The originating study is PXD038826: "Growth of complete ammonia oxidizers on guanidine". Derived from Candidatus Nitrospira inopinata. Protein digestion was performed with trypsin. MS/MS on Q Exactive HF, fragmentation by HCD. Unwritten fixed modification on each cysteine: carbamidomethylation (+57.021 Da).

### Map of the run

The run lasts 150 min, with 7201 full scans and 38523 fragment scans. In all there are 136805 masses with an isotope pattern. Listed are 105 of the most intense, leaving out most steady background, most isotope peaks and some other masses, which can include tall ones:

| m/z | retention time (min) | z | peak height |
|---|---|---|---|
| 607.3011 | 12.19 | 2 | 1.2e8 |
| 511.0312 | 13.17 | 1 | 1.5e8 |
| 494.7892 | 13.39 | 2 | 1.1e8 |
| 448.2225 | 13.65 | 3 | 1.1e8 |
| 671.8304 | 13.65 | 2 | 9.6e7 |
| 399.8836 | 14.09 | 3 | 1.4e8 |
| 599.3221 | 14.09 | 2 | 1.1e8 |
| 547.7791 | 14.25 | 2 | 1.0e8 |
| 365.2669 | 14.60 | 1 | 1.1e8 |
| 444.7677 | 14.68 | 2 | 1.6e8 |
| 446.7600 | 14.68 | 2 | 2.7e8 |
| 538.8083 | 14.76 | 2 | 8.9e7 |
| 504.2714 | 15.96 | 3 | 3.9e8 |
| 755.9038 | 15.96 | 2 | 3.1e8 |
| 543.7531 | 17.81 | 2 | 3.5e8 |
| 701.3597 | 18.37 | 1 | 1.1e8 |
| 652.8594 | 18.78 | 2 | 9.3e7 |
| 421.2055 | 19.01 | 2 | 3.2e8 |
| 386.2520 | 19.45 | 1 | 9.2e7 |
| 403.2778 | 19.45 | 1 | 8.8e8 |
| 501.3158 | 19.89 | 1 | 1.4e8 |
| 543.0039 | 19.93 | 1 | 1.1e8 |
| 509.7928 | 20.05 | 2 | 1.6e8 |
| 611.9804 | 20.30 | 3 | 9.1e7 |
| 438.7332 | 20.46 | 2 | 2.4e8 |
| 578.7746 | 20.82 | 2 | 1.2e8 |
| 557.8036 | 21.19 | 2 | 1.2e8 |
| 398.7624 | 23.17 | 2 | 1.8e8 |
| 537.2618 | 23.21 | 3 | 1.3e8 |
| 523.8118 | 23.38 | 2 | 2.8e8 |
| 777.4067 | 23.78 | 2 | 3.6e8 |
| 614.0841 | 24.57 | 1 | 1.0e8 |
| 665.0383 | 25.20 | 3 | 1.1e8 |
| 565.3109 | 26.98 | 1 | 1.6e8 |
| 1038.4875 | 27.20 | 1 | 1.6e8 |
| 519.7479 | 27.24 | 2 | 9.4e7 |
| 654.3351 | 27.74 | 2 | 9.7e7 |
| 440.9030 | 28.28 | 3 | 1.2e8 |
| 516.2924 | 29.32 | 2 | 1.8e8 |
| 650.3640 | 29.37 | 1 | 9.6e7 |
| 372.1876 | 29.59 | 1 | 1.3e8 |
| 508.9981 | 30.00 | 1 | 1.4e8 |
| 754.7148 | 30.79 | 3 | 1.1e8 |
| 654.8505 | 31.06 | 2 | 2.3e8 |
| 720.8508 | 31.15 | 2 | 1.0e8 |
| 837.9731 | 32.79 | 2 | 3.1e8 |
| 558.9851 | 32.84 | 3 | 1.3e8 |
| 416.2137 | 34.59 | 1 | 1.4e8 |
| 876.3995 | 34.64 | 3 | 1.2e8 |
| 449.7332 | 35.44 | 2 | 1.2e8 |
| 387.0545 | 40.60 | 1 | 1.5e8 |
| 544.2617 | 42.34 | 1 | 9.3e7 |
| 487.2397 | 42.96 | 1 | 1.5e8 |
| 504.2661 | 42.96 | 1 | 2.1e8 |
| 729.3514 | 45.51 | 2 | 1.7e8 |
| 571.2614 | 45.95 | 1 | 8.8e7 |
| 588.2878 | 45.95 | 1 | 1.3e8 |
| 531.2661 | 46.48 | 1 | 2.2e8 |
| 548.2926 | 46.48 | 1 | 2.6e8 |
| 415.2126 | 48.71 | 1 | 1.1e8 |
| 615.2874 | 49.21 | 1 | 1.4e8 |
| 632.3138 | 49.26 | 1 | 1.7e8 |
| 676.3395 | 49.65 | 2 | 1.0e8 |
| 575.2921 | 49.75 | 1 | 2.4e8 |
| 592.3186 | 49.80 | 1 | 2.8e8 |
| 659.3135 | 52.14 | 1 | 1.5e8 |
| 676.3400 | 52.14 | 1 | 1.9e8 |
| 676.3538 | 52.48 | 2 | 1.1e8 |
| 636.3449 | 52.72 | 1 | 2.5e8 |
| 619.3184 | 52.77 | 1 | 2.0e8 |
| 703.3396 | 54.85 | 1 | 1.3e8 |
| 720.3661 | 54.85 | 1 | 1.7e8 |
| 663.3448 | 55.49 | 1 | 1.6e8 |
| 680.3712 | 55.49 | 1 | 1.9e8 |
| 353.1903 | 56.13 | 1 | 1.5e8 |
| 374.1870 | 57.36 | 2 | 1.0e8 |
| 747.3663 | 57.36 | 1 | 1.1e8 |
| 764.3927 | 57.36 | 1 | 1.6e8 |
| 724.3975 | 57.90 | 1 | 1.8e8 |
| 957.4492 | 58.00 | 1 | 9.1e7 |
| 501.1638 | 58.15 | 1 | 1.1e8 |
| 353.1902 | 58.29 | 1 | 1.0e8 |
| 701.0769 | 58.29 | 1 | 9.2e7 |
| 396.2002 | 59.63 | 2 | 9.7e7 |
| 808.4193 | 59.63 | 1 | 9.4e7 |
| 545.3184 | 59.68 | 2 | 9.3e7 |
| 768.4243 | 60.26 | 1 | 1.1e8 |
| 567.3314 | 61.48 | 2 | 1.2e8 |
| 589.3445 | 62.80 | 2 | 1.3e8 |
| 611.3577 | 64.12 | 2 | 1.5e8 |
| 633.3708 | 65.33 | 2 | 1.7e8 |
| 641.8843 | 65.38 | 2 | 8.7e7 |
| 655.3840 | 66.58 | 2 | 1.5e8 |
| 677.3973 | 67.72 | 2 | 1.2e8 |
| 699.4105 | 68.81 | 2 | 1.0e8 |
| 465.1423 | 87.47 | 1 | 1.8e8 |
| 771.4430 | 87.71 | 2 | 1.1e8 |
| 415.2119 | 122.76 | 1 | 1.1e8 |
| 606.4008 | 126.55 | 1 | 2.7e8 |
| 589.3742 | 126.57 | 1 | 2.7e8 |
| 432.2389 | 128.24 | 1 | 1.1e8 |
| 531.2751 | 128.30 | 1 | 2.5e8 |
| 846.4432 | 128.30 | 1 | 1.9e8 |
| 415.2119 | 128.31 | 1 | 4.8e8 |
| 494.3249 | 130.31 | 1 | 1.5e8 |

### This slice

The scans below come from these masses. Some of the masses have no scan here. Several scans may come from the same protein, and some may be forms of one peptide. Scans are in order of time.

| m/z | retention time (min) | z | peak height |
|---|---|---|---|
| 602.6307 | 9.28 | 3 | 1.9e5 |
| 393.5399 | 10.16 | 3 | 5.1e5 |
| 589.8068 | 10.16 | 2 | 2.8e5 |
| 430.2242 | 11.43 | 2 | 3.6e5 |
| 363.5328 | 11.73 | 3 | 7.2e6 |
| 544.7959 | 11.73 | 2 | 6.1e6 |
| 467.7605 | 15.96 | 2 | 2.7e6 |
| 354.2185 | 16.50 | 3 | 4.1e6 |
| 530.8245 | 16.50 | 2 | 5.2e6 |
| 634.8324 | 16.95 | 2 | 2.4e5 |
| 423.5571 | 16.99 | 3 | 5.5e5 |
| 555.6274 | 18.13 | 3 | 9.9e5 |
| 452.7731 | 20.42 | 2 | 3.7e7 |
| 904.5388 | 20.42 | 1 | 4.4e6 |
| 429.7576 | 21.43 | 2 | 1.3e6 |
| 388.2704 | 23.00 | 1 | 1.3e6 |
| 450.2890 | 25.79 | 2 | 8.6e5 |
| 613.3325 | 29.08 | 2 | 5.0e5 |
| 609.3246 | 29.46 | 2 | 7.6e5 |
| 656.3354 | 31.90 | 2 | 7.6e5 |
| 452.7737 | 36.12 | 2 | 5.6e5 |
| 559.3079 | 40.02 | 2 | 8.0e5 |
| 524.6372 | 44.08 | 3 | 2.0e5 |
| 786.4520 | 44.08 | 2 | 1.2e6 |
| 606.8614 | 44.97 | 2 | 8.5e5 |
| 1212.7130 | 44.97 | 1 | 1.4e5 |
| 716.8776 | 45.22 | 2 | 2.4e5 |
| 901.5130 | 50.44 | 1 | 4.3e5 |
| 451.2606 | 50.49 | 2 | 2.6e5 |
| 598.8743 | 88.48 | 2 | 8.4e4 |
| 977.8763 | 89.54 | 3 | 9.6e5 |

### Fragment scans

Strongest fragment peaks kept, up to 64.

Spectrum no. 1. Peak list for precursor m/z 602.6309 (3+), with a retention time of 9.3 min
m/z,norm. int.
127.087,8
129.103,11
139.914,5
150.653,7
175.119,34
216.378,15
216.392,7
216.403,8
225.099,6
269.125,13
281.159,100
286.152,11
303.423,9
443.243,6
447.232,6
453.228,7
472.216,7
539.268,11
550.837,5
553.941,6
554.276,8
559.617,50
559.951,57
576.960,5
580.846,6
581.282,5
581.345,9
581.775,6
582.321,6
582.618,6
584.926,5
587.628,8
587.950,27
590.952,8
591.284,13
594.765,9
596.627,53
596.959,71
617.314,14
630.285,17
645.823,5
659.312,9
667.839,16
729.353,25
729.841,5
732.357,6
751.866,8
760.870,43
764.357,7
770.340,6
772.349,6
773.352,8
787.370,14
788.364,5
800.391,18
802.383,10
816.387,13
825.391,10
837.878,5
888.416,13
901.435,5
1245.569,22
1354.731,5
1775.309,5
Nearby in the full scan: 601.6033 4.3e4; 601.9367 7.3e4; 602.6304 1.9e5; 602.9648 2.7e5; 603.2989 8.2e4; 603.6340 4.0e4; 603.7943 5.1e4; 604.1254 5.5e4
Putative peptide: ERGETGVATTQDTRER
How sure: firm, 99%
From: 2-oxoglutarate:ferredoxin oxidoredutase delta subunit (forD, A0A0S4KN86, Candidatus Nitrospira)
Fragment assignments:
y1: 175.119
b2-NH3: 269.125
y4 2+: 281.159
b2: 286.152
y7 2+: 453.228
b4: 472.216
y9 2+: 539.268
y15 3+: 559.617
y15 3+ 13C: 559.951
precursor-H2O 3+: 596.627
precursor-NH3 3+: 596.959
y11 2+: 617.314
b6: 630.285
y5-NH3: 659.312
y12 2+: 667.839
b7: 729.353
y13 2+: 732.357
b14 2+: 751.866
y14 2+: 760.870
y6-NH3: 787.370
b8: 800.391
b15 2+: 816.387
y7-NH3: 888.416
b9: 901.435
b12: 1245.569

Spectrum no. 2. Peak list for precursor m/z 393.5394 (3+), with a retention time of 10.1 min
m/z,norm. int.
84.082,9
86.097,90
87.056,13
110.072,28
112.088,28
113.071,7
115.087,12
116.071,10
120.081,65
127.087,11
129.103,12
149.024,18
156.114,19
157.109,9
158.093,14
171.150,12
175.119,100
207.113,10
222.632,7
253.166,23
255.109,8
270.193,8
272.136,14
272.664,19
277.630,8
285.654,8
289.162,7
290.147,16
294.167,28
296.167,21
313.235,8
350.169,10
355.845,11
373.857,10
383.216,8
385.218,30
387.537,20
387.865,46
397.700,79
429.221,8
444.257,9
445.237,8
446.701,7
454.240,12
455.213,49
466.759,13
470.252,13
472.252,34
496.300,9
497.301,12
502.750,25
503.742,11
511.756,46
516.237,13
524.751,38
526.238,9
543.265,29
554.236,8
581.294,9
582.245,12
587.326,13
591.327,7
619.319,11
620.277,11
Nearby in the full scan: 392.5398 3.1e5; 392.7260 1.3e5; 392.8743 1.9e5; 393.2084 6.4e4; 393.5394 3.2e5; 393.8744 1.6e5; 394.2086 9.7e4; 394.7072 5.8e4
Putative peptide: IRDSFNRDR
How sure: firm, 99%
From: Transcriptional regulator, MarR family (NITINOP_1209, A0A0S4KSK3, Candidatus Nitrospira)
Fragment assignments:
immonium L/I: 86.097
immonium N: 87.056
immonium R-NH3: 112.088
immonium F: 120.081
b2-NH3 2+: 127.087
y1-H2O: 157.109
y1-NH3: 158.093
y1: 175.119
b2-NH3: 253.166
b2: 270.193
y2-H2O: 272.136
y2: 290.147
y8 3+: 355.845
b3: 385.218
precursor-H2O 3+: 387.537
precursor-NH3 3+: 387.865
y6 2+: 397.700
y3-NH3: 429.221
a4: 444.257
b7 2+: 445.237
y7-NH3 2+: 446.701
b4-H2O: 454.240
y7 2+: 455.213
b4: 472.252
b8 2+: 502.750
y8-NH3 2+: 524.751
y4-NH3: 543.265
a5: 591.327
b5: 619.319

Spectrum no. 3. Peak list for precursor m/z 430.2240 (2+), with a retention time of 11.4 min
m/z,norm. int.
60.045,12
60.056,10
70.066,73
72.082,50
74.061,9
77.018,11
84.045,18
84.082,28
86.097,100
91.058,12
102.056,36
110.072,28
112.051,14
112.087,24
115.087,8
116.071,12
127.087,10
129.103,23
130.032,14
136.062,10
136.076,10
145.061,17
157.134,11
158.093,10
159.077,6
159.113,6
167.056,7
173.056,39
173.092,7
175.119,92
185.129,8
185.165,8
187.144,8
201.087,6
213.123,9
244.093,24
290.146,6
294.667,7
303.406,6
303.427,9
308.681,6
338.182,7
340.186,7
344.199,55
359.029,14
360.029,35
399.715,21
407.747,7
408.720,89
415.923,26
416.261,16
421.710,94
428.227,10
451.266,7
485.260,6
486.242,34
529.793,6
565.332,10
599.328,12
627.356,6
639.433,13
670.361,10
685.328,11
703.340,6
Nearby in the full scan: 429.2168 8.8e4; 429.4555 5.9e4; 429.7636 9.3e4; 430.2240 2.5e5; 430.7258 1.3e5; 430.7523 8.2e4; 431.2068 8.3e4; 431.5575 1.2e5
Putative peptide: [Carbamyl]-EALGRDR
How sure: good, 90%
From: Valine--tRNA ligase (valS, A0A0S4KZ73, Candidatus Nitrospira)
Fragment assignments:
immonium E-H2O: 84.045
immonium L/I: 86.097
immonium E: 102.056
immonium R-NH3: 112.087
a1: 145.061
y1-NH3: 158.093
b1: 173.056
y1: 175.119
b2: 244.093
y2: 290.146
y5 2+: 308.681
y6 2+: 344.199
precursor-NH3 2+: 421.710
y4-H2O: 485.260
y4-NH3: 486.242
y5-NH3: 599.328
y6-NH3: 670.361
b6: 685.328

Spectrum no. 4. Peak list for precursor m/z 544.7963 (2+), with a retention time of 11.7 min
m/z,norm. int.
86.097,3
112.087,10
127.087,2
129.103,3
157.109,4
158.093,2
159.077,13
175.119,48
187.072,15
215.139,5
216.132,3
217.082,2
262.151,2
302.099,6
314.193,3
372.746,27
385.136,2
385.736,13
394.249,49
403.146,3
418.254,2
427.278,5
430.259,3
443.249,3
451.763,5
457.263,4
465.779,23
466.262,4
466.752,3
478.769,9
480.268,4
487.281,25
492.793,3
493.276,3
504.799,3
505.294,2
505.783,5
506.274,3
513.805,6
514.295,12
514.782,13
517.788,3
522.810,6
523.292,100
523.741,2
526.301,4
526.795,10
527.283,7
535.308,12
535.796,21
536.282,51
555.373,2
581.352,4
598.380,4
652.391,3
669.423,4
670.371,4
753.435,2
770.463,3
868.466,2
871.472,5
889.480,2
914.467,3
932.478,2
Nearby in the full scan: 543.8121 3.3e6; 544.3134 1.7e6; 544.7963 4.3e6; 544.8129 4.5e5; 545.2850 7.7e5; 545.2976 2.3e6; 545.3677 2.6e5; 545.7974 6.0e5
Putative peptide: DADTAK[Carbamyl]LRR
How sure: good, 85%
From: 2-oxoglutarate:ferredoxin oxidoredutase delta subunit (forD, A0A0S4KN86, Candidatus Nitrospira)
Fragment assignments:
immonium L/I: 86.097
immonium R-NH3: 112.087
y1-H2O: 157.109
y1-NH3: 158.093
a2: 159.077
y1: 175.119
b2: 187.072
int. DT: 217.082
b3: 302.099
y2-NH3: 314.193
b4-H2O: 385.136
y6-NH3 2+: 385.736
y6 2+: 394.249
b4: 403.146
y3-NH3: 427.278
y7-NH3 2+: 443.249
y7 2+: 451.763
y8-NH3 2+: 478.769
y8 2+: 487.281
precursor-NH3 2+: 536.282
y4-NH3: 598.380
y5-NH3: 669.423
y6-NH3: 770.463
b8: 914.467

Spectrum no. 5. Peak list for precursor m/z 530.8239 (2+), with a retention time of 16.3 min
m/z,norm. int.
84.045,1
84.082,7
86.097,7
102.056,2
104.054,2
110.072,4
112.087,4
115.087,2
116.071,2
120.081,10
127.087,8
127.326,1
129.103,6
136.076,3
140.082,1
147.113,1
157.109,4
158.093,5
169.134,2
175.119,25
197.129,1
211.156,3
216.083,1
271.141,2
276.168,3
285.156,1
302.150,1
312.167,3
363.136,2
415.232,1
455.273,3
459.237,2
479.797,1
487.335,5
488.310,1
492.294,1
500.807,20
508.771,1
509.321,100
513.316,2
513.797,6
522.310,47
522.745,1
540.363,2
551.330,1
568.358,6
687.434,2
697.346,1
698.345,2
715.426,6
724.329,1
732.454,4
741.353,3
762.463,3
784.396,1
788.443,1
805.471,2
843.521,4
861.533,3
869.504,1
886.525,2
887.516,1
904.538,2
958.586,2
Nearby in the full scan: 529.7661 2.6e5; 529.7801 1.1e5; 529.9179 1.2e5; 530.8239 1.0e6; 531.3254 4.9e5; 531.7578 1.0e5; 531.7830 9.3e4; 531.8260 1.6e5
Putative peptide: RVAQIFK[Carbamyl]R
How sure: good, 90%
From: 2-oxoglutarate:ferredoxin oxidoredutase delta subunit (forD, A0A0S4KN86, Candidatus Nitrospira)
Fragment assignments:
immonium Q-NH3: 84.045
immonium L/I: 86.097
immonium R-NH3: 112.087
immonium F: 120.081
y1-H2O: 157.109
y1-NH3: 158.093
y1: 175.119
b5-NH3 2+: 276.168
b4: 455.273
precursor-NH3 2+: 522.310
a5: 540.363
b5-NH3: 551.330
b5: 568.358
a6: 687.434
b6: 715.426
y6-NH3: 788.443
y6: 805.471
b7-NH3: 869.504
b7: 886.525
y7-NH3: 887.516
y7: 904.538

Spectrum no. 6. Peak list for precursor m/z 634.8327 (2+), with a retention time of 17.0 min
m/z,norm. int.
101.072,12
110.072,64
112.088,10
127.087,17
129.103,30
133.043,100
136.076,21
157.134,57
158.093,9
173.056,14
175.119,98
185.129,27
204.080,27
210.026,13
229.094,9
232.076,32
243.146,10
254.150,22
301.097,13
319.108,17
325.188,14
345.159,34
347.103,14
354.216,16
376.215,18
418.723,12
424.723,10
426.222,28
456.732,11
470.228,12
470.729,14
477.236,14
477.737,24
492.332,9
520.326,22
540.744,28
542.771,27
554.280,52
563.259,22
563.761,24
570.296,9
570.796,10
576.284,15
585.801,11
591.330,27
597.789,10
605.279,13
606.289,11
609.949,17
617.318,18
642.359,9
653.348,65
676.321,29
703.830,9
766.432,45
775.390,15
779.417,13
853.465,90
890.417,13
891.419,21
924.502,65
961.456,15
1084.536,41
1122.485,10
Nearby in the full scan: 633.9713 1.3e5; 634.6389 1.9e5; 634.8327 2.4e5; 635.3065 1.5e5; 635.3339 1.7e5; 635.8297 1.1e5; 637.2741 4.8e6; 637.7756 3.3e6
Putative peptide: ALCASLVQGGHR
How sure: firm, 99%
From: Epimerase family protein YfcH (NITINOP_1129, A0A0S4KSC4, Candidatus Nitrospira)
Fragment assignments:
immonium Q: 101.072
immonium H: 110.072
immonium R-NH3: 112.088
immonium C(cam): 133.043
a2: 157.134
y1-NH3: 158.093
y1: 175.119
b2: 185.129
int. CA-CO: 204.080
int. CA: 232.076
int. CAS-H2O: 301.097
int. CAS: 319.108
b3: 345.159
y8-NH3 2+: 418.723
y4: 426.222
y10 2+: 542.771
y5: 554.280
y6: 653.348
y7: 766.432
y8: 853.465
y9: 924.502
y10: 1084.536
Probably mixed in: GDLRVTHCADVACQAAR, charge 3, m/z 633.97; its peaks: b2 173.056, b6 642.359, y6 676.321, y7 775.390, b7 779.417, y8 890.417, y9 961.456

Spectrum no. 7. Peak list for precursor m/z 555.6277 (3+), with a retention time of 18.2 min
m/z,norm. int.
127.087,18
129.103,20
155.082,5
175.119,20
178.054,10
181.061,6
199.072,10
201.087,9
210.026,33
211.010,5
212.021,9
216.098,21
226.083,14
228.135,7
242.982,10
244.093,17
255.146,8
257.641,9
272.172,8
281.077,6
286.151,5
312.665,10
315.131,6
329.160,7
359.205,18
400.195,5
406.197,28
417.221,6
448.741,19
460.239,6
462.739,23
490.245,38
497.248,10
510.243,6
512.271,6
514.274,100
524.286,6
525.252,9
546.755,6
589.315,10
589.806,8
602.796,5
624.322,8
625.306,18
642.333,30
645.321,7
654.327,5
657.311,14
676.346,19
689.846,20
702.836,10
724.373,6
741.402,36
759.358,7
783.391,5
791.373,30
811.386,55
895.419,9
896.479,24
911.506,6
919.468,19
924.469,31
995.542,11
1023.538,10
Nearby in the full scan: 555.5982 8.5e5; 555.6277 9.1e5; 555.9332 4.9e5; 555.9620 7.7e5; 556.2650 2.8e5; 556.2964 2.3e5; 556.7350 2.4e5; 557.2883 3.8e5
Putative peptide: THRDFPGIVQPNQR
How sure: firm, 99%
From: Putative Heavy metal efflux system, membrane fusion protein (NITINOP_2329, A0A0S4KTE6, Candidatus Nitrospira)
Fragment assignments:
int. PG-CO: 127.087
int. PG: 155.082
y1: 175.119
int. VQ: 228.135
y4 2+: 257.641
y2-NH3: 286.151
b5 2+: 329.160
y3-NH3: 400.195
b7 2+: 406.197
y3: 417.221
b8 2+: 462.739
y4-NH3: 497.248
b4: 510.243
b9 2+: 512.271
y4: 514.274
y5-NH3: 625.306
y5: 642.333
b5: 657.311
y6-NH3: 724.373
y6: 741.402
a7: 783.391
b7: 811.386
a8: 896.479
y8: 911.506
b8: 924.469
a9: 995.542
b9: 1023.538

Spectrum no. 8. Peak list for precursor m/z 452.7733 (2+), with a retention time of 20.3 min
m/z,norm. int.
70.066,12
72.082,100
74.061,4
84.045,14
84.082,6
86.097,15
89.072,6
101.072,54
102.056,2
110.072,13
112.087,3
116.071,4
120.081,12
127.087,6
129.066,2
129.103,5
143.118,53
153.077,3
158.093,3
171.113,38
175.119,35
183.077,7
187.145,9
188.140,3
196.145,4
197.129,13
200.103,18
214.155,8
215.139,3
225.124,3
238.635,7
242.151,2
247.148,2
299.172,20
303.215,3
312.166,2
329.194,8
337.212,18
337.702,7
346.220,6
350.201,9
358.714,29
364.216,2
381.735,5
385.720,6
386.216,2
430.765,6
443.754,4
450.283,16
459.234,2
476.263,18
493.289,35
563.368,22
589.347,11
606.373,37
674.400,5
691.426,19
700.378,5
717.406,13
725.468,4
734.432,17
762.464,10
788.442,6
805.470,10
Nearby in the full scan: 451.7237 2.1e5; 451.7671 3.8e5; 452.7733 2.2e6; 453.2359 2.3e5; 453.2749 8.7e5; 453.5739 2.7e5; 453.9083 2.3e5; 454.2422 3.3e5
Compared with scan 5, this peptide measures about 156.10 Da lighter. Recurring here: that scan's y1 and y6. Shifted by that mass: scan 5's b4 to 299.172 (b3 here).
Putative peptide: VAQIFK[Carbamyl]R
How sure: good, 90%
From: 2-oxoglutarate:ferredoxin oxidoredutase delta subunit (forD, A0A0S4KN86, Candidatus Nitrospira)
Fragment assignments:
immonium V: 72.082
immonium Q-NH3: 84.045
immonium L/I: 86.097
immonium Q: 101.072
immonium R-NH3: 112.087
immonium F: 120.081
a2: 143.118
y1-NH3: 158.093
b2: 171.113
y1: 175.119
int. AQ: 200.103
int. QI-CO: 214.155
int. QI: 242.151
b3: 299.172
y2-NH3: 329.194
y2: 346.220
y3-NH3: 476.263
y3: 493.289
y4-NH3: 589.347
y4: 606.373
y5-NH3: 717.406
y5: 734.432
y6-NH3: 788.442
y6: 805.470

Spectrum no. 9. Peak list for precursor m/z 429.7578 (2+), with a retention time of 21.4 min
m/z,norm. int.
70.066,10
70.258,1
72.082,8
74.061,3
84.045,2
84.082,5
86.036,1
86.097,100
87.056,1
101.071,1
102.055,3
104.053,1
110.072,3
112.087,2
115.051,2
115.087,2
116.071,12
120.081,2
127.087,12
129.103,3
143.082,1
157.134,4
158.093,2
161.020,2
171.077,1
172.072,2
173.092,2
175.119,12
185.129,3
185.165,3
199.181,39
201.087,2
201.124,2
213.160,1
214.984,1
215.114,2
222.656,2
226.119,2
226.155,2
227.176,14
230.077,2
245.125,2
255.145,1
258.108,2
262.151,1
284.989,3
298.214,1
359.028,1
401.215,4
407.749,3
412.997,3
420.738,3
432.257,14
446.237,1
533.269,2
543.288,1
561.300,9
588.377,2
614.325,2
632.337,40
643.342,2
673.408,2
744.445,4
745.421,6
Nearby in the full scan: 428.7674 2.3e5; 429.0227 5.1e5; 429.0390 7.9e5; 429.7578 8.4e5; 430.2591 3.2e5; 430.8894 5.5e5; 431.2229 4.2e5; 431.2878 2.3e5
Putative peptide: LLAEGLSR
How sure: firm, 99%
From: Valine--tRNA ligase (valS, A0A0S4KZ73, Candidatus Nitrospira)
Fragment assignments:
immonium E-H2O: 84.045
immonium L/I: 86.097
immonium E: 102.055
immonium R-NH3: 112.087
int. LA-CO: 157.134
y1-NH3: 158.093
int. AE-CO: 173.092
y1: 175.119
int. LA: 185.129
a2: 199.181
int. AE: 201.087
int. LS: 201.124
b2: 227.176
y2-NH3: 245.125
int. AEG: 258.108
y2: 262.151
b3: 298.214
y4: 432.257
y5-H2O: 543.288
y5: 561.300
y6-H2O: 614.325
y6: 632.337
y7: 745.421

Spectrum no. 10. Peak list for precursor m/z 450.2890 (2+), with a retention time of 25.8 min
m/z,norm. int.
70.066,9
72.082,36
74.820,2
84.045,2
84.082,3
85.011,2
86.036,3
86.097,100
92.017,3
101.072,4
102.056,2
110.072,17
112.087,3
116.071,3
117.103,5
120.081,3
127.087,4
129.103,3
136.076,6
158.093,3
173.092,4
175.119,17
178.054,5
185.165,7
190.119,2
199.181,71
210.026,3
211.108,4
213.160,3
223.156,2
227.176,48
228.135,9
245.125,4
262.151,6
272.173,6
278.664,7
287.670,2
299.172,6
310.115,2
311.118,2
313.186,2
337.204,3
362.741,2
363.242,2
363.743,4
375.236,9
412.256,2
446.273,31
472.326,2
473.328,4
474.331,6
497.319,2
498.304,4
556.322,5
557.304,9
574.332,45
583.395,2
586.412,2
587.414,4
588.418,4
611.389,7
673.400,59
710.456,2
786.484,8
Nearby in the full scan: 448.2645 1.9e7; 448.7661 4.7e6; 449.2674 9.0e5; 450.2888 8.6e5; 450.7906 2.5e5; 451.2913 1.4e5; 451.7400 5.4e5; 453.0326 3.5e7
Putative peptide: LLVQAISR
How sure: firm, 99%
From: Epimerase family protein YfcH (NITINOP_1129, A0A0S4KSC4, Candidatus Nitrospira)
Fragment assignments:
immonium V: 72.082
immonium Q-NH3: 84.045
immonium L/I: 86.097
immonium Q: 101.072
immonium R-NH3: 112.087
y1-NH3: 158.093
y1: 175.119
int. LV-CO: 185.165
a2: 199.181
int. LV: 213.160
b2: 227.176
int. VQ: 228.135
y2-NH3: 245.125
y2: 262.151
y5-H2O 2+: 278.664
y5 2+: 287.670
int. VQA: 299.172
int. QAI: 313.186
y6 2+: 337.204
y3: 375.236
int. LVQA: 412.256
y4: 446.273
y5-H2O: 556.322
y5-NH3: 557.304
y5: 574.332
y6: 673.400
y7: 786.484

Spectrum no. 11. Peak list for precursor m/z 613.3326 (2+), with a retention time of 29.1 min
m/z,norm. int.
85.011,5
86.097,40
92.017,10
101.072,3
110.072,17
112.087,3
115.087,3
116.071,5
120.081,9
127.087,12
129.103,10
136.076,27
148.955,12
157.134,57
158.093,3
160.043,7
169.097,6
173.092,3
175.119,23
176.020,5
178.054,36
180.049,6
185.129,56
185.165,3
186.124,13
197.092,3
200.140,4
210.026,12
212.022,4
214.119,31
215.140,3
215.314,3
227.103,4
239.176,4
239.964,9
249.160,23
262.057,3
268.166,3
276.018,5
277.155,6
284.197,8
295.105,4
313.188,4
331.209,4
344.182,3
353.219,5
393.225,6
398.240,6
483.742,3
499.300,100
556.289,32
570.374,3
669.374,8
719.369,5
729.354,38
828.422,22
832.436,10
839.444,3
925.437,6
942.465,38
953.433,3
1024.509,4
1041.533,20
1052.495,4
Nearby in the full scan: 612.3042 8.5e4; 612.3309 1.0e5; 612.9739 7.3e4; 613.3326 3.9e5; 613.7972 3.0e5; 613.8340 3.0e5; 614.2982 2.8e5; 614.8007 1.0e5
Putative peptide: AIVNVDDPAGVR
How sure: firm, 99%
From: UDP-N-acetylmuramoyl-L-alanyl-D-glutamate--2,6-diaminopimelate ligase (murE, A0A0S4KPK4, Candidatus Nitrospira)
Fragment assignments:
immonium L/I: 86.097
immonium R-NH3: 112.087
a2: 157.134
y1-NH3: 158.093
int. PA: 169.097
y1: 175.119
b2: 185.129
int. VN-CO: 186.124
int. VN: 214.119
b3: 284.197
int. VNV: 313.188
y3: 331.209
b4: 398.240
y5: 499.300
y7: 729.354
y8: 828.422
y9-NH3: 925.437
y9: 942.465
y10-NH3: 1024.509
y10: 1041.533

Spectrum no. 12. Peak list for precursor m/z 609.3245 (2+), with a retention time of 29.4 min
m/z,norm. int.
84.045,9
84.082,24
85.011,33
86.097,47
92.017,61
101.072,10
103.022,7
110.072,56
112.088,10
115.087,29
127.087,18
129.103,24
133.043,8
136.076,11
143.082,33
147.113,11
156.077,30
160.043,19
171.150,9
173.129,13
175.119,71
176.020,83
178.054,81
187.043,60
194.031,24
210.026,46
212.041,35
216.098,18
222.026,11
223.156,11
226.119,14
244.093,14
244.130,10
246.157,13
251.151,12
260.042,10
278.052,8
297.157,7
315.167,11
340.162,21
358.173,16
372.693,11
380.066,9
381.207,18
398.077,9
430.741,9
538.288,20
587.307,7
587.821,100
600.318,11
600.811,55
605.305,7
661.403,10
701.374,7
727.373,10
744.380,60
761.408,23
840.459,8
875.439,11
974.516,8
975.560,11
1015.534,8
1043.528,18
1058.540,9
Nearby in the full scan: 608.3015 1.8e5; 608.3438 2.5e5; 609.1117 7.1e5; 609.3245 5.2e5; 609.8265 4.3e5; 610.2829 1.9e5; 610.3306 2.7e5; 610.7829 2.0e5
Putative peptide: [Carbamyl]-VTNVPGRFER
How sure: good, 85%
From: UDP-N-acetylmuramoyl-L-alanyl-D-glutamate--2,6-diaminopimelate ligase (murE, A0A0S4KPK4, Candidatus Nitrospira)
Fragment assignments:
immonium E-H2O: 84.045
immonium R-NH3: 112.088
a1: 115.087
b1: 143.082
y1: 175.119
b2-H2O: 226.119
b2: 244.130
int. TNV-H2O: 297.157
int. TNV: 315.167
b3-H2O: 340.162
b3: 358.173
y6-NH3 2+: 372.693
y6 2+: 381.207
y7 2+: 430.741
y9 2+: 538.288
precursor-H2O 2+: 600.318
precursor-NH3 2+: 600.811
y6-NH3: 744.380
y6: 761.408
y8: 974.516
a9: 1015.534
b9: 1043.528
y9-NH3: 1058.540

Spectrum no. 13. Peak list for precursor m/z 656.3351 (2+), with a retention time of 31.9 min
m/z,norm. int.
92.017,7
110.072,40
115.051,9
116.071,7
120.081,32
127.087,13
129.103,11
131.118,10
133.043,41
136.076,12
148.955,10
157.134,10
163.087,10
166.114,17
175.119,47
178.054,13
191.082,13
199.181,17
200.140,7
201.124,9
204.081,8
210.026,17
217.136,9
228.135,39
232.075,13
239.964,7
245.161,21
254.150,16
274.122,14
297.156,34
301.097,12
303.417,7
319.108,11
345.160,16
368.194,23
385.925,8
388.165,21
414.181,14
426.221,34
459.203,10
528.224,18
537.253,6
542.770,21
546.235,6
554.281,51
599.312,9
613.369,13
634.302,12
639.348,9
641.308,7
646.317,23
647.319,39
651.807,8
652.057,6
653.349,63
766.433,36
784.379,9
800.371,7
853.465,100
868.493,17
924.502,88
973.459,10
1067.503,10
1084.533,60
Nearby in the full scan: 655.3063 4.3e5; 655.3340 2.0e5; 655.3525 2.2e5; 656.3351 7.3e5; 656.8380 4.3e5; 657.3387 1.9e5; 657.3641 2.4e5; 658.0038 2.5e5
Compared with scan 6, the neutral mass is about 43.00 Da heavier. Shared peaks include that scan's y4, y5, y6, y7, y8, y9, y10 and y10 2+. Shifted by that mass: scan 6's b2 to 228.135, b3 to 388.165.
Putative peptide: [Carbamyl]-ALCASLVQGGHR
How sure: good, 85%
From: Epimerase family protein YfcH (NITINOP_1129, A0A0S4KSC4, Candidatus Nitrospira)
Fragment assignments:
immonium H: 110.072
b1: 115.051
immonium C(cam): 133.043
y1: 175.119
a2: 200.140
int. SL: 201.124
int. CA-CO: 204.081
b2: 228.135
int. CA: 232.075
int. LC: 274.122
int. CAS-H2O: 301.097
int. CAS: 319.108
int. LCA: 345.160
b3: 388.165
y4: 426.221
b4: 459.203
b5-H2O: 528.224
y5-NH3: 537.253
y10 2+: 542.770
b5: 546.235
y5: 554.281
y11 2+: 599.312
b6-H2O: 641.308
y6: 653.349
y7: 766.433
y8: 853.465
y9: 924.502
y10-NH3: 1067.503
y10: 1084.533

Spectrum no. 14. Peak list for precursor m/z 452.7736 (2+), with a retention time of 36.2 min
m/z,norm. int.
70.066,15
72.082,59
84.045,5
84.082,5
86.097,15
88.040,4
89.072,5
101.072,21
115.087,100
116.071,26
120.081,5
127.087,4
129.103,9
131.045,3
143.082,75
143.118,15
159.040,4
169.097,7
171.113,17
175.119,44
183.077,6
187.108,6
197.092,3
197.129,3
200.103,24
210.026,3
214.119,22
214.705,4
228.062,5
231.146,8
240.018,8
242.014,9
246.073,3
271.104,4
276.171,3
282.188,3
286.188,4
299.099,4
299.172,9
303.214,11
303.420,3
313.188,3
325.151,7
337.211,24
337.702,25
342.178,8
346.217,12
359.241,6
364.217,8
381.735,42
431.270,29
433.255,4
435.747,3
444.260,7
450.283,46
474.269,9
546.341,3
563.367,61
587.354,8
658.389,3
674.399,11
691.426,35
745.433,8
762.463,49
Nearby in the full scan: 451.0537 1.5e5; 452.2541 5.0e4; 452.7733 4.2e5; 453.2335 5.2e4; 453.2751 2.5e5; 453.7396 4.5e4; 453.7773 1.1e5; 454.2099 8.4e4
Putative peptide: [Carbamyl]-VAQIFKR
How sure: good, 85%
From: 2-oxoglutarate:ferredoxin oxidoredutase delta subunit (forD, A0A0S4KN86, Candidatus Nitrospira)
Fragment assignments:
immonium V: 72.082
immonium Q-NH3: 84.045
immonium K-NH3: 84.082
immonium L/I: 86.097
immonium Q: 101.072
a1: 115.087
immonium F: 120.081
b1: 143.082
y1: 175.119
int. AQ: 200.103
b2: 214.119
int. FK: 276.171
y4 2+: 282.188
y2-NH3: 286.188
y2: 303.214
int. AQI: 313.188
b3-NH3: 325.151
y5-NH3 2+: 337.702
b3: 342.178
y5 2+: 346.217
y6 2+: 381.735
y3-NH3: 433.255
precursor-NH3 2+: 444.260
y3: 450.283
y4-NH3: 546.341
y4: 563.367
y5-NH3: 674.399
y5: 691.426
y6-NH3: 745.433
y6: 762.463

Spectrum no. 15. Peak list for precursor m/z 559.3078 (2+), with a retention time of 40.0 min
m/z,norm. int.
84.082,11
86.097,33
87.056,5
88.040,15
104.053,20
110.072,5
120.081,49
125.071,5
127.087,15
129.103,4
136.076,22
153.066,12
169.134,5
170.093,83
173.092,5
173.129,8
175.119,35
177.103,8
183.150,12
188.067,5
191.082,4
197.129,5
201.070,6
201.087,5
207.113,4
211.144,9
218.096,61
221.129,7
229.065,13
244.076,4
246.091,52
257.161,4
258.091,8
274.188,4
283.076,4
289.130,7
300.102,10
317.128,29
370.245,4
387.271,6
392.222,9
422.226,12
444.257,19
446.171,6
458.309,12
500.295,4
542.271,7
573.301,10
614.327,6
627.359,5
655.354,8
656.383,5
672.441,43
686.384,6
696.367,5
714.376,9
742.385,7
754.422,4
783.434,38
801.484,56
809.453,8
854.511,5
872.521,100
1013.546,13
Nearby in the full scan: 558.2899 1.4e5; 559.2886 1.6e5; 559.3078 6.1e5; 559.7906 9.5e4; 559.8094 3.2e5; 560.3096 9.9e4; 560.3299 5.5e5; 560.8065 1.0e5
Putative peptide: NMAEITALVR
How sure: firm, 99%
From: Putative Heavy metal efflux system, membrane fusion protein (NITINOP_2329, A0A0S4KTE6, Candidatus Nitrospira)
Fragment assignments:
immonium L/I: 86.097
a1: 87.056
immonium M: 104.053
int. TA: 173.092
y1: 175.119
int. AE: 201.087
a2: 218.096
b2-NH3: 229.065
b2: 246.091
y2-NH3: 257.161
y2: 274.188
a3: 289.130
b3-NH3: 300.102
b3: 317.128
y3-NH3: 370.245
y3: 387.271
b4: 446.171
y4: 458.309
y6: 672.441
y7: 801.484
y8-H2O: 854.511
y8: 872.521

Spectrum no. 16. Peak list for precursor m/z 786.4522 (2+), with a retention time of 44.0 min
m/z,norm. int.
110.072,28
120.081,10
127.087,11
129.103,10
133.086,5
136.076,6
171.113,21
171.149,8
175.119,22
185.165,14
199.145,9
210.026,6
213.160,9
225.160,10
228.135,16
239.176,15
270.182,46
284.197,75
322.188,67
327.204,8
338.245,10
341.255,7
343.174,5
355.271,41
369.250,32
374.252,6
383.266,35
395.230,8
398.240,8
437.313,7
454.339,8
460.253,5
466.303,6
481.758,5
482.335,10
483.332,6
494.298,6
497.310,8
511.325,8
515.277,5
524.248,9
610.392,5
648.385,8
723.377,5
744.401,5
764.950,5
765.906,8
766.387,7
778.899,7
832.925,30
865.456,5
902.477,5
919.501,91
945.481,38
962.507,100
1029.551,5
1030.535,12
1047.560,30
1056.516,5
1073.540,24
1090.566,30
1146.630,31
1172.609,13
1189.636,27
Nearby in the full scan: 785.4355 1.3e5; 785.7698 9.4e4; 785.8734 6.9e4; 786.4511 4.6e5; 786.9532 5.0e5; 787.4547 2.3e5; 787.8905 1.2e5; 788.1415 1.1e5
Putative peptide: IGLVVQPVAK[Carbamyl]SDFR
How sure: good, 90%
From: Putative Heavy metal efflux system, membrane fusion protein (NITINOP_2329, A0A0S4KTE6, Candidatus Nitrospira)
Fragment assignments:
immonium F: 120.081
b2: 171.113
int. VV-CO: 171.149
y1: 175.119
int. LV-CO: 185.165
int. VV: 199.145
int. LV: 213.160
int. VQ: 228.135
int. GLV: 270.182
b3: 284.197
y2: 322.188
int. VVQ: 327.204
a4: 355.271
int. GLVV: 369.250
b4: 383.266
a5: 454.339
y8 2+: 481.758
b5: 482.335
y4: 524.248
b6: 610.392
y6: 766.387
y7: 865.456
y8-NH3: 945.481
y8: 962.507
y9-NH3: 1073.540
y9: 1090.566
y10-NH3: 1172.609
y10: 1189.636

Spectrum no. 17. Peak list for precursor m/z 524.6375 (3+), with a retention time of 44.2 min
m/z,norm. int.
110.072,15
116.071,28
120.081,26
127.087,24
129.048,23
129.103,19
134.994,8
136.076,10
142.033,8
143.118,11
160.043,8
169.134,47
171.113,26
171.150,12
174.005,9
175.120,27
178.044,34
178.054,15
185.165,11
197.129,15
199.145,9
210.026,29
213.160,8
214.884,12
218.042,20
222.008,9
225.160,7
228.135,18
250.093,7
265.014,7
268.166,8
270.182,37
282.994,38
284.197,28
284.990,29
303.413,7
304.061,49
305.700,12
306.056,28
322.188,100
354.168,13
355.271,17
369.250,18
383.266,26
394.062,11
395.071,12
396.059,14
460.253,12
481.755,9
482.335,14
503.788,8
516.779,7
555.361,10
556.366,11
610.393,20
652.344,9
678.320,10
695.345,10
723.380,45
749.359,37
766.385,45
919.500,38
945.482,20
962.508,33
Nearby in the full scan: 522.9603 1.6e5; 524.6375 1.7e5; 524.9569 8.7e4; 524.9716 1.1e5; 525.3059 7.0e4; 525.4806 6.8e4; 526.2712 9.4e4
Same neutral mass as scan 16, at another charge and at about the same time. The peaks in common include that scan's b4, b5, b6, y1, y2, y6, y8 and y8 2+.
Putative peptide: IGLVVQPVAK[Carbamyl]SDFR
How sure: good, 90%
From: Putative Heavy metal efflux system, membrane fusion protein (NITINOP_2329, A0A0S4KTE6, Candidatus Nitrospira)
Fragment assignments:
immonium F: 120.081
a2: 143.118
b2: 171.113
y1: 175.120
int. PVA: 268.166
int. GLV: 270.182
b3: 284.197
y2: 322.188
a4: 355.271
int. GLVV: 369.250
b4: 383.266
y8 2+: 481.755
b5: 482.335
b6: 610.393
y5-NH3: 678.320
y5: 695.345
y6-NH3: 749.359
y6: 766.385
y8-NH3: 945.482
y8: 962.508

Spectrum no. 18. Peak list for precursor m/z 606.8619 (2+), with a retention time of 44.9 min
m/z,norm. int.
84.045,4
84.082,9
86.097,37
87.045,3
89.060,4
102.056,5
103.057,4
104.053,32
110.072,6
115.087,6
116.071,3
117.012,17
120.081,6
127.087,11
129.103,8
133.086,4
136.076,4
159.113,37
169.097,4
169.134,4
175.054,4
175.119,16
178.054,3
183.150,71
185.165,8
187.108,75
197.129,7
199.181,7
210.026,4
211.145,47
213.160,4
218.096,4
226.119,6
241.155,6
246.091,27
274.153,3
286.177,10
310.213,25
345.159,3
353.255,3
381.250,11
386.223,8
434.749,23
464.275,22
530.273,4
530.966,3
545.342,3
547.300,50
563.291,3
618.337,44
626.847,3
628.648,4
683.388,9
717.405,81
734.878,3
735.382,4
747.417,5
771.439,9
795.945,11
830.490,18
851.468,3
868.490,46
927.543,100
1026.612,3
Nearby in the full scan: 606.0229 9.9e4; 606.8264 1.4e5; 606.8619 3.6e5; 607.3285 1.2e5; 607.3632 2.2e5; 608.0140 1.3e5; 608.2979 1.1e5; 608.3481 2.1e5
Putative peptide: SVVPIVAPFAGR
How sure: firm, 99%
From: Putative Heavy metal efflux system, membrane fusion protein (NITINOP_2329, A0A0S4KTE6, Candidatus Nitrospira)
Fragment assignments:
immonium L/I: 86.097
immonium F: 120.081
a2: 159.113
b2-H2O: 169.097
int. VP-CO: 169.134
y1: 175.119
int. PI-CO: 183.150
int. IV-CO: 185.165
b2: 187.108
int. VP: 197.129
int. PI: 211.145
int. IV: 213.160
b3: 286.177
int. VPI: 310.213
int. PIVA: 381.250
y9 2+: 464.275
y5-NH3: 530.273
y5: 547.300
y6: 618.337
y7: 717.405
y8: 830.490
y9: 927.543
y10: 1026.612

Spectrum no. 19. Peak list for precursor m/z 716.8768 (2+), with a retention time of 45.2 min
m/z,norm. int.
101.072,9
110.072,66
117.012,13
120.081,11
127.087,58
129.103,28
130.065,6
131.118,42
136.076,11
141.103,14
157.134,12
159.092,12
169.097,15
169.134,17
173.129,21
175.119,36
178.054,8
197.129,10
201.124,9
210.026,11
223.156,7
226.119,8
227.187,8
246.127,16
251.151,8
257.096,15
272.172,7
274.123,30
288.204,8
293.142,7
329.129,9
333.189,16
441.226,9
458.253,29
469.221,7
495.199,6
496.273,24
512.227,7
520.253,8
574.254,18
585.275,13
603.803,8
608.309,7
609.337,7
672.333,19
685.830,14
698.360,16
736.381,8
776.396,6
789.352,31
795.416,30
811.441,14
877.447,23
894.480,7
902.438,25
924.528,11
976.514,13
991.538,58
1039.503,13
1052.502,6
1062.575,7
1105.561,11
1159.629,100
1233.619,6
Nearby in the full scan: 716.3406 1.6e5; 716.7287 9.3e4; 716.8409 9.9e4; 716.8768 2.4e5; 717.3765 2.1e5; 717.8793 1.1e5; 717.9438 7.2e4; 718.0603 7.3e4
Putative peptide: LCPAPVWTYGIR
How sure: firm, 99%
From: UDP-N-acetylmuramoyl-L-alanyl-D-glutamate--2,6-diaminopimelate ligase (murE, A0A0S4KPK4, Candidatus Nitrospira)
Fragment assignments:
immonium Y: 136.076
immonium W: 159.092
y1: 175.119
a2: 246.127
b2: 274.123
y2: 288.204
int. CPA: 329.129
y8 2+: 496.273
y5: 609.337
y6: 795.416
y7: 894.480
y8: 991.538
y9: 1062.575
y10: 1159.629

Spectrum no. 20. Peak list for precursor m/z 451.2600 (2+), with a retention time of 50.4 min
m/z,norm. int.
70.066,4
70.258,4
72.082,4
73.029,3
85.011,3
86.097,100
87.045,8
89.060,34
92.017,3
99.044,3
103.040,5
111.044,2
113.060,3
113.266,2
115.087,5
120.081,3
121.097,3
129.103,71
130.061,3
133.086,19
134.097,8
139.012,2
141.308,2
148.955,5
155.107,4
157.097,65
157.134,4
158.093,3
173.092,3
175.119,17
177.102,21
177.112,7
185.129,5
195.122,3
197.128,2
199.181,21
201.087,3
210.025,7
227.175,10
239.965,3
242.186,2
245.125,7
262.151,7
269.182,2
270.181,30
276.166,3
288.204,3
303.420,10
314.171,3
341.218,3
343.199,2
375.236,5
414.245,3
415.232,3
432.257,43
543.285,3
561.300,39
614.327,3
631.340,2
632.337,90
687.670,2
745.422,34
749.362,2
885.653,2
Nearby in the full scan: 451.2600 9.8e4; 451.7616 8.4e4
Relative to scan 9, this peptide measures about 43.00 Da heavier. The peaks in common include scan 9's y1, y2, y4, y5, y6 and y7. Moved by the same mass: that scan's b2 to 270.181, b3 to 341.218.
Putative peptide: [Carbamyl]-LLAEGLSR
How sure: good, 90%
From: Valine--tRNA ligase (valS, A0A0S4KZ73, Candidatus Nitrospira)
Fragment assignments:
immonium L/I: 86.097
a1: 129.103
b1: 157.097
int. LA-CO: 157.134
y1-NH3: 158.093
int. AE-CO: 173.092
y1: 175.119
int. LA: 185.129
int. AE: 201.087
a2: 242.186
y2-NH3: 245.125
y2: 262.151
b2: 270.181
int. LAE: 314.171
b3: 341.218
y3: 375.236
y4-H2O: 414.245
y4-NH3: 415.232
y4: 432.257
y5-H2O: 543.285
y5: 561.300
y6-H2O: 614.327
y6: 632.337
y7: 745.422

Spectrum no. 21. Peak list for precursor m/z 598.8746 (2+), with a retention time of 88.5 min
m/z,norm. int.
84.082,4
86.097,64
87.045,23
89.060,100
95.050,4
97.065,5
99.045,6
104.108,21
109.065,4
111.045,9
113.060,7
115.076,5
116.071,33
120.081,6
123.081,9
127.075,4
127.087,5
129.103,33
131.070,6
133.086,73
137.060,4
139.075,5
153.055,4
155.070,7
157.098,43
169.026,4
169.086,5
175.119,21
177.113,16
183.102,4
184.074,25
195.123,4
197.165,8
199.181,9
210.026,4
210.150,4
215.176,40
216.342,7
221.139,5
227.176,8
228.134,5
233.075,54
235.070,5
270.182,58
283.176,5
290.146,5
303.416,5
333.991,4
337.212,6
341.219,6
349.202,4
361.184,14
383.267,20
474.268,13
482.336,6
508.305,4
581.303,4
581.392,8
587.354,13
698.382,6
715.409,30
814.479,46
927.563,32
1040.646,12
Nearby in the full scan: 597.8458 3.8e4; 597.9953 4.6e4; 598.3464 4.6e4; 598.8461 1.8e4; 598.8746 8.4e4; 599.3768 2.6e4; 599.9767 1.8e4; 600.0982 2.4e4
Putative peptide: [Carbamyl]-IIIVQLLADR
How sure: good, 90%
From: Valine--tRNA ligase (valS, A0A0S4KZ73, Candidatus Nitrospira)
Fragment assignments:
immonium L/I: 86.097
a1: 129.103
b1: 157.098
y1: 175.119
int. II-CO: 199.181
int. II: 227.176
int. VQ: 228.134
b2: 270.182
y2: 290.146
int. IVQ: 341.219
y6-H2O 2+: 349.202
y3: 361.184
b3: 383.267
y4: 474.268
b4: 482.336
y5: 587.354
y6-NH3: 698.382
y6: 715.409
y7: 814.479
y8: 927.563
y9: 1040.646

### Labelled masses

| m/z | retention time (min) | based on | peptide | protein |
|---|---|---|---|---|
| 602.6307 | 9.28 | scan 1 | ERGETGVATTQDTRER | forD |
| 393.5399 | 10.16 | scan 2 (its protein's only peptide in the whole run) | IRDSFNRDR | Transcriptional regulator, MarR family (A0A0S4KSK3) (rests on one peptide) |
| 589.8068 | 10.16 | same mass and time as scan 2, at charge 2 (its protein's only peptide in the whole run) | IRDSFNRDR | Transcriptional regulator, MarR family (A0A0S4KSK3) (rests on one peptide) |
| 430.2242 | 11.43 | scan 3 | [Carbamyl]-EALGRDR | valS |
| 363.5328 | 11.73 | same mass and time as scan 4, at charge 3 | DADTAK[Carbamyl]LRR | forD |
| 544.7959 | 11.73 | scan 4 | DADTAK[Carbamyl]LRR | forD |
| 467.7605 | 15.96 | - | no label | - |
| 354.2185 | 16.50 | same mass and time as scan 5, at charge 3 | RVAQIFK[Carbamyl]R | forD |
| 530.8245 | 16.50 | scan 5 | RVAQIFK[Carbamyl]R | forD |
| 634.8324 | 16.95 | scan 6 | ALCASLVQGGHR | Epimerase family protein YfcH (A0A0S4KSC4) |
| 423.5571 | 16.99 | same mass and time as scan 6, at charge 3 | ALCASLVQGGHR | Epimerase family protein YfcH (A0A0S4KSC4) |
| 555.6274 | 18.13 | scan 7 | THRDFPGIVQPNQR | Putative Heavy metal efflux system, membrane fusion protein (A0A0S4KTE6) |
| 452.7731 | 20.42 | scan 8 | VAQIFK[Carbamyl]R | forD |
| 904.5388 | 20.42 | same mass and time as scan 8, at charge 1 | VAQIFK[Carbamyl]R | forD |
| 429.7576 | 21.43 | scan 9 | LLAEGLSR | valS |
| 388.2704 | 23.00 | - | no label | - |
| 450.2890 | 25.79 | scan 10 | LLVQAISR | Epimerase family protein YfcH (A0A0S4KSC4) |
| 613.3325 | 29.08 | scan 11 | AIVNVDDPAGVR | murE |
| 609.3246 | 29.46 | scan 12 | [Carbamyl]-VTNVPGRFER | murE |
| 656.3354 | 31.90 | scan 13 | [Carbamyl]-ALCASLVQGGHR | Epimerase family protein YfcH (A0A0S4KSC4) |
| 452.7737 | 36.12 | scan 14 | [Carbamyl]-VAQIFKR | forD |
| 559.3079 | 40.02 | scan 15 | NMAEITALVR | Putative Heavy metal efflux system, membrane fusion protein (A0A0S4KTE6) |
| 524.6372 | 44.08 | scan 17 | IGLVVQPVAK[Carbamyl]SDFR | Putative Heavy metal efflux system, membrane fusion protein (A0A0S4KTE6) |
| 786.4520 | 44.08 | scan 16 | IGLVVQPVAK[Carbamyl]SDFR | Putative Heavy metal efflux system, membrane fusion protein (A0A0S4KTE6) |
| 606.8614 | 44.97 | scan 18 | SVVPIVAPFAGR | Putative Heavy metal efflux system, membrane fusion protein (A0A0S4KTE6) |
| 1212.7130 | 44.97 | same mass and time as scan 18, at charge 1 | SVVPIVAPFAGR | Putative Heavy metal efflux system, membrane fusion protein (A0A0S4KTE6) |
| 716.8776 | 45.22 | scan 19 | LCPAPVWTYGIR | murE |
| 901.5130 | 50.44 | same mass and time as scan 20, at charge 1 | [Carbamyl]-LLAEGLSR | valS |
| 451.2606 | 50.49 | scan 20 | [Carbamyl]-LLAEGLSR | valS |
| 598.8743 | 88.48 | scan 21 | [Carbamyl]-IIIVQLLADR | valS |
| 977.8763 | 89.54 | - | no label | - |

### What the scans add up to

- Scans 1, 4, 5, 8 and 14: 4 peptides of 2-oxoglutarate:ferredoxin oxidoredutase delta subunit (forD, A0A0S4KN86, Candidatus Nitrospira). These scans cover residues 4-19 and 187-202 of its 263 residues.
- Scans 3, 9, 20 and 21: 3 peptides of Valine--tRNA ligase (valS, A0A0S4KZ73, Candidatus Nitrospira). These scans cover residues 99-113 and 335-344 of its 913 residues.
- Scans 6, 10 and 13: 2 peptides of Epimerase family protein YfcH (NITINOP_1129, A0A0S4KSC4, Candidatus Nitrospira). These scans cover residues 33-44 and 116-123 of its 322 residues.
- Scans 7, 15, 16, 17 and 18: 4 peptides of Putative Heavy metal efflux system, membrane fusion protein (NITINOP_2329, A0A0S4KTE6, Candidatus Nitrospira). These scans cover residues 75-112 and 220-231 of its 414 residues.
- Scans 11, 12 and 19: 3 peptides of UDP-N-acetylmuramoyl-L-alanyl-D-glutamate--2,6-diaminopimelate ligase (murE, A0A0S4KPK4, Candidatus Nitrospira). These scans cover residues 239-250, 254-265 and 332-341 of its 500 residues.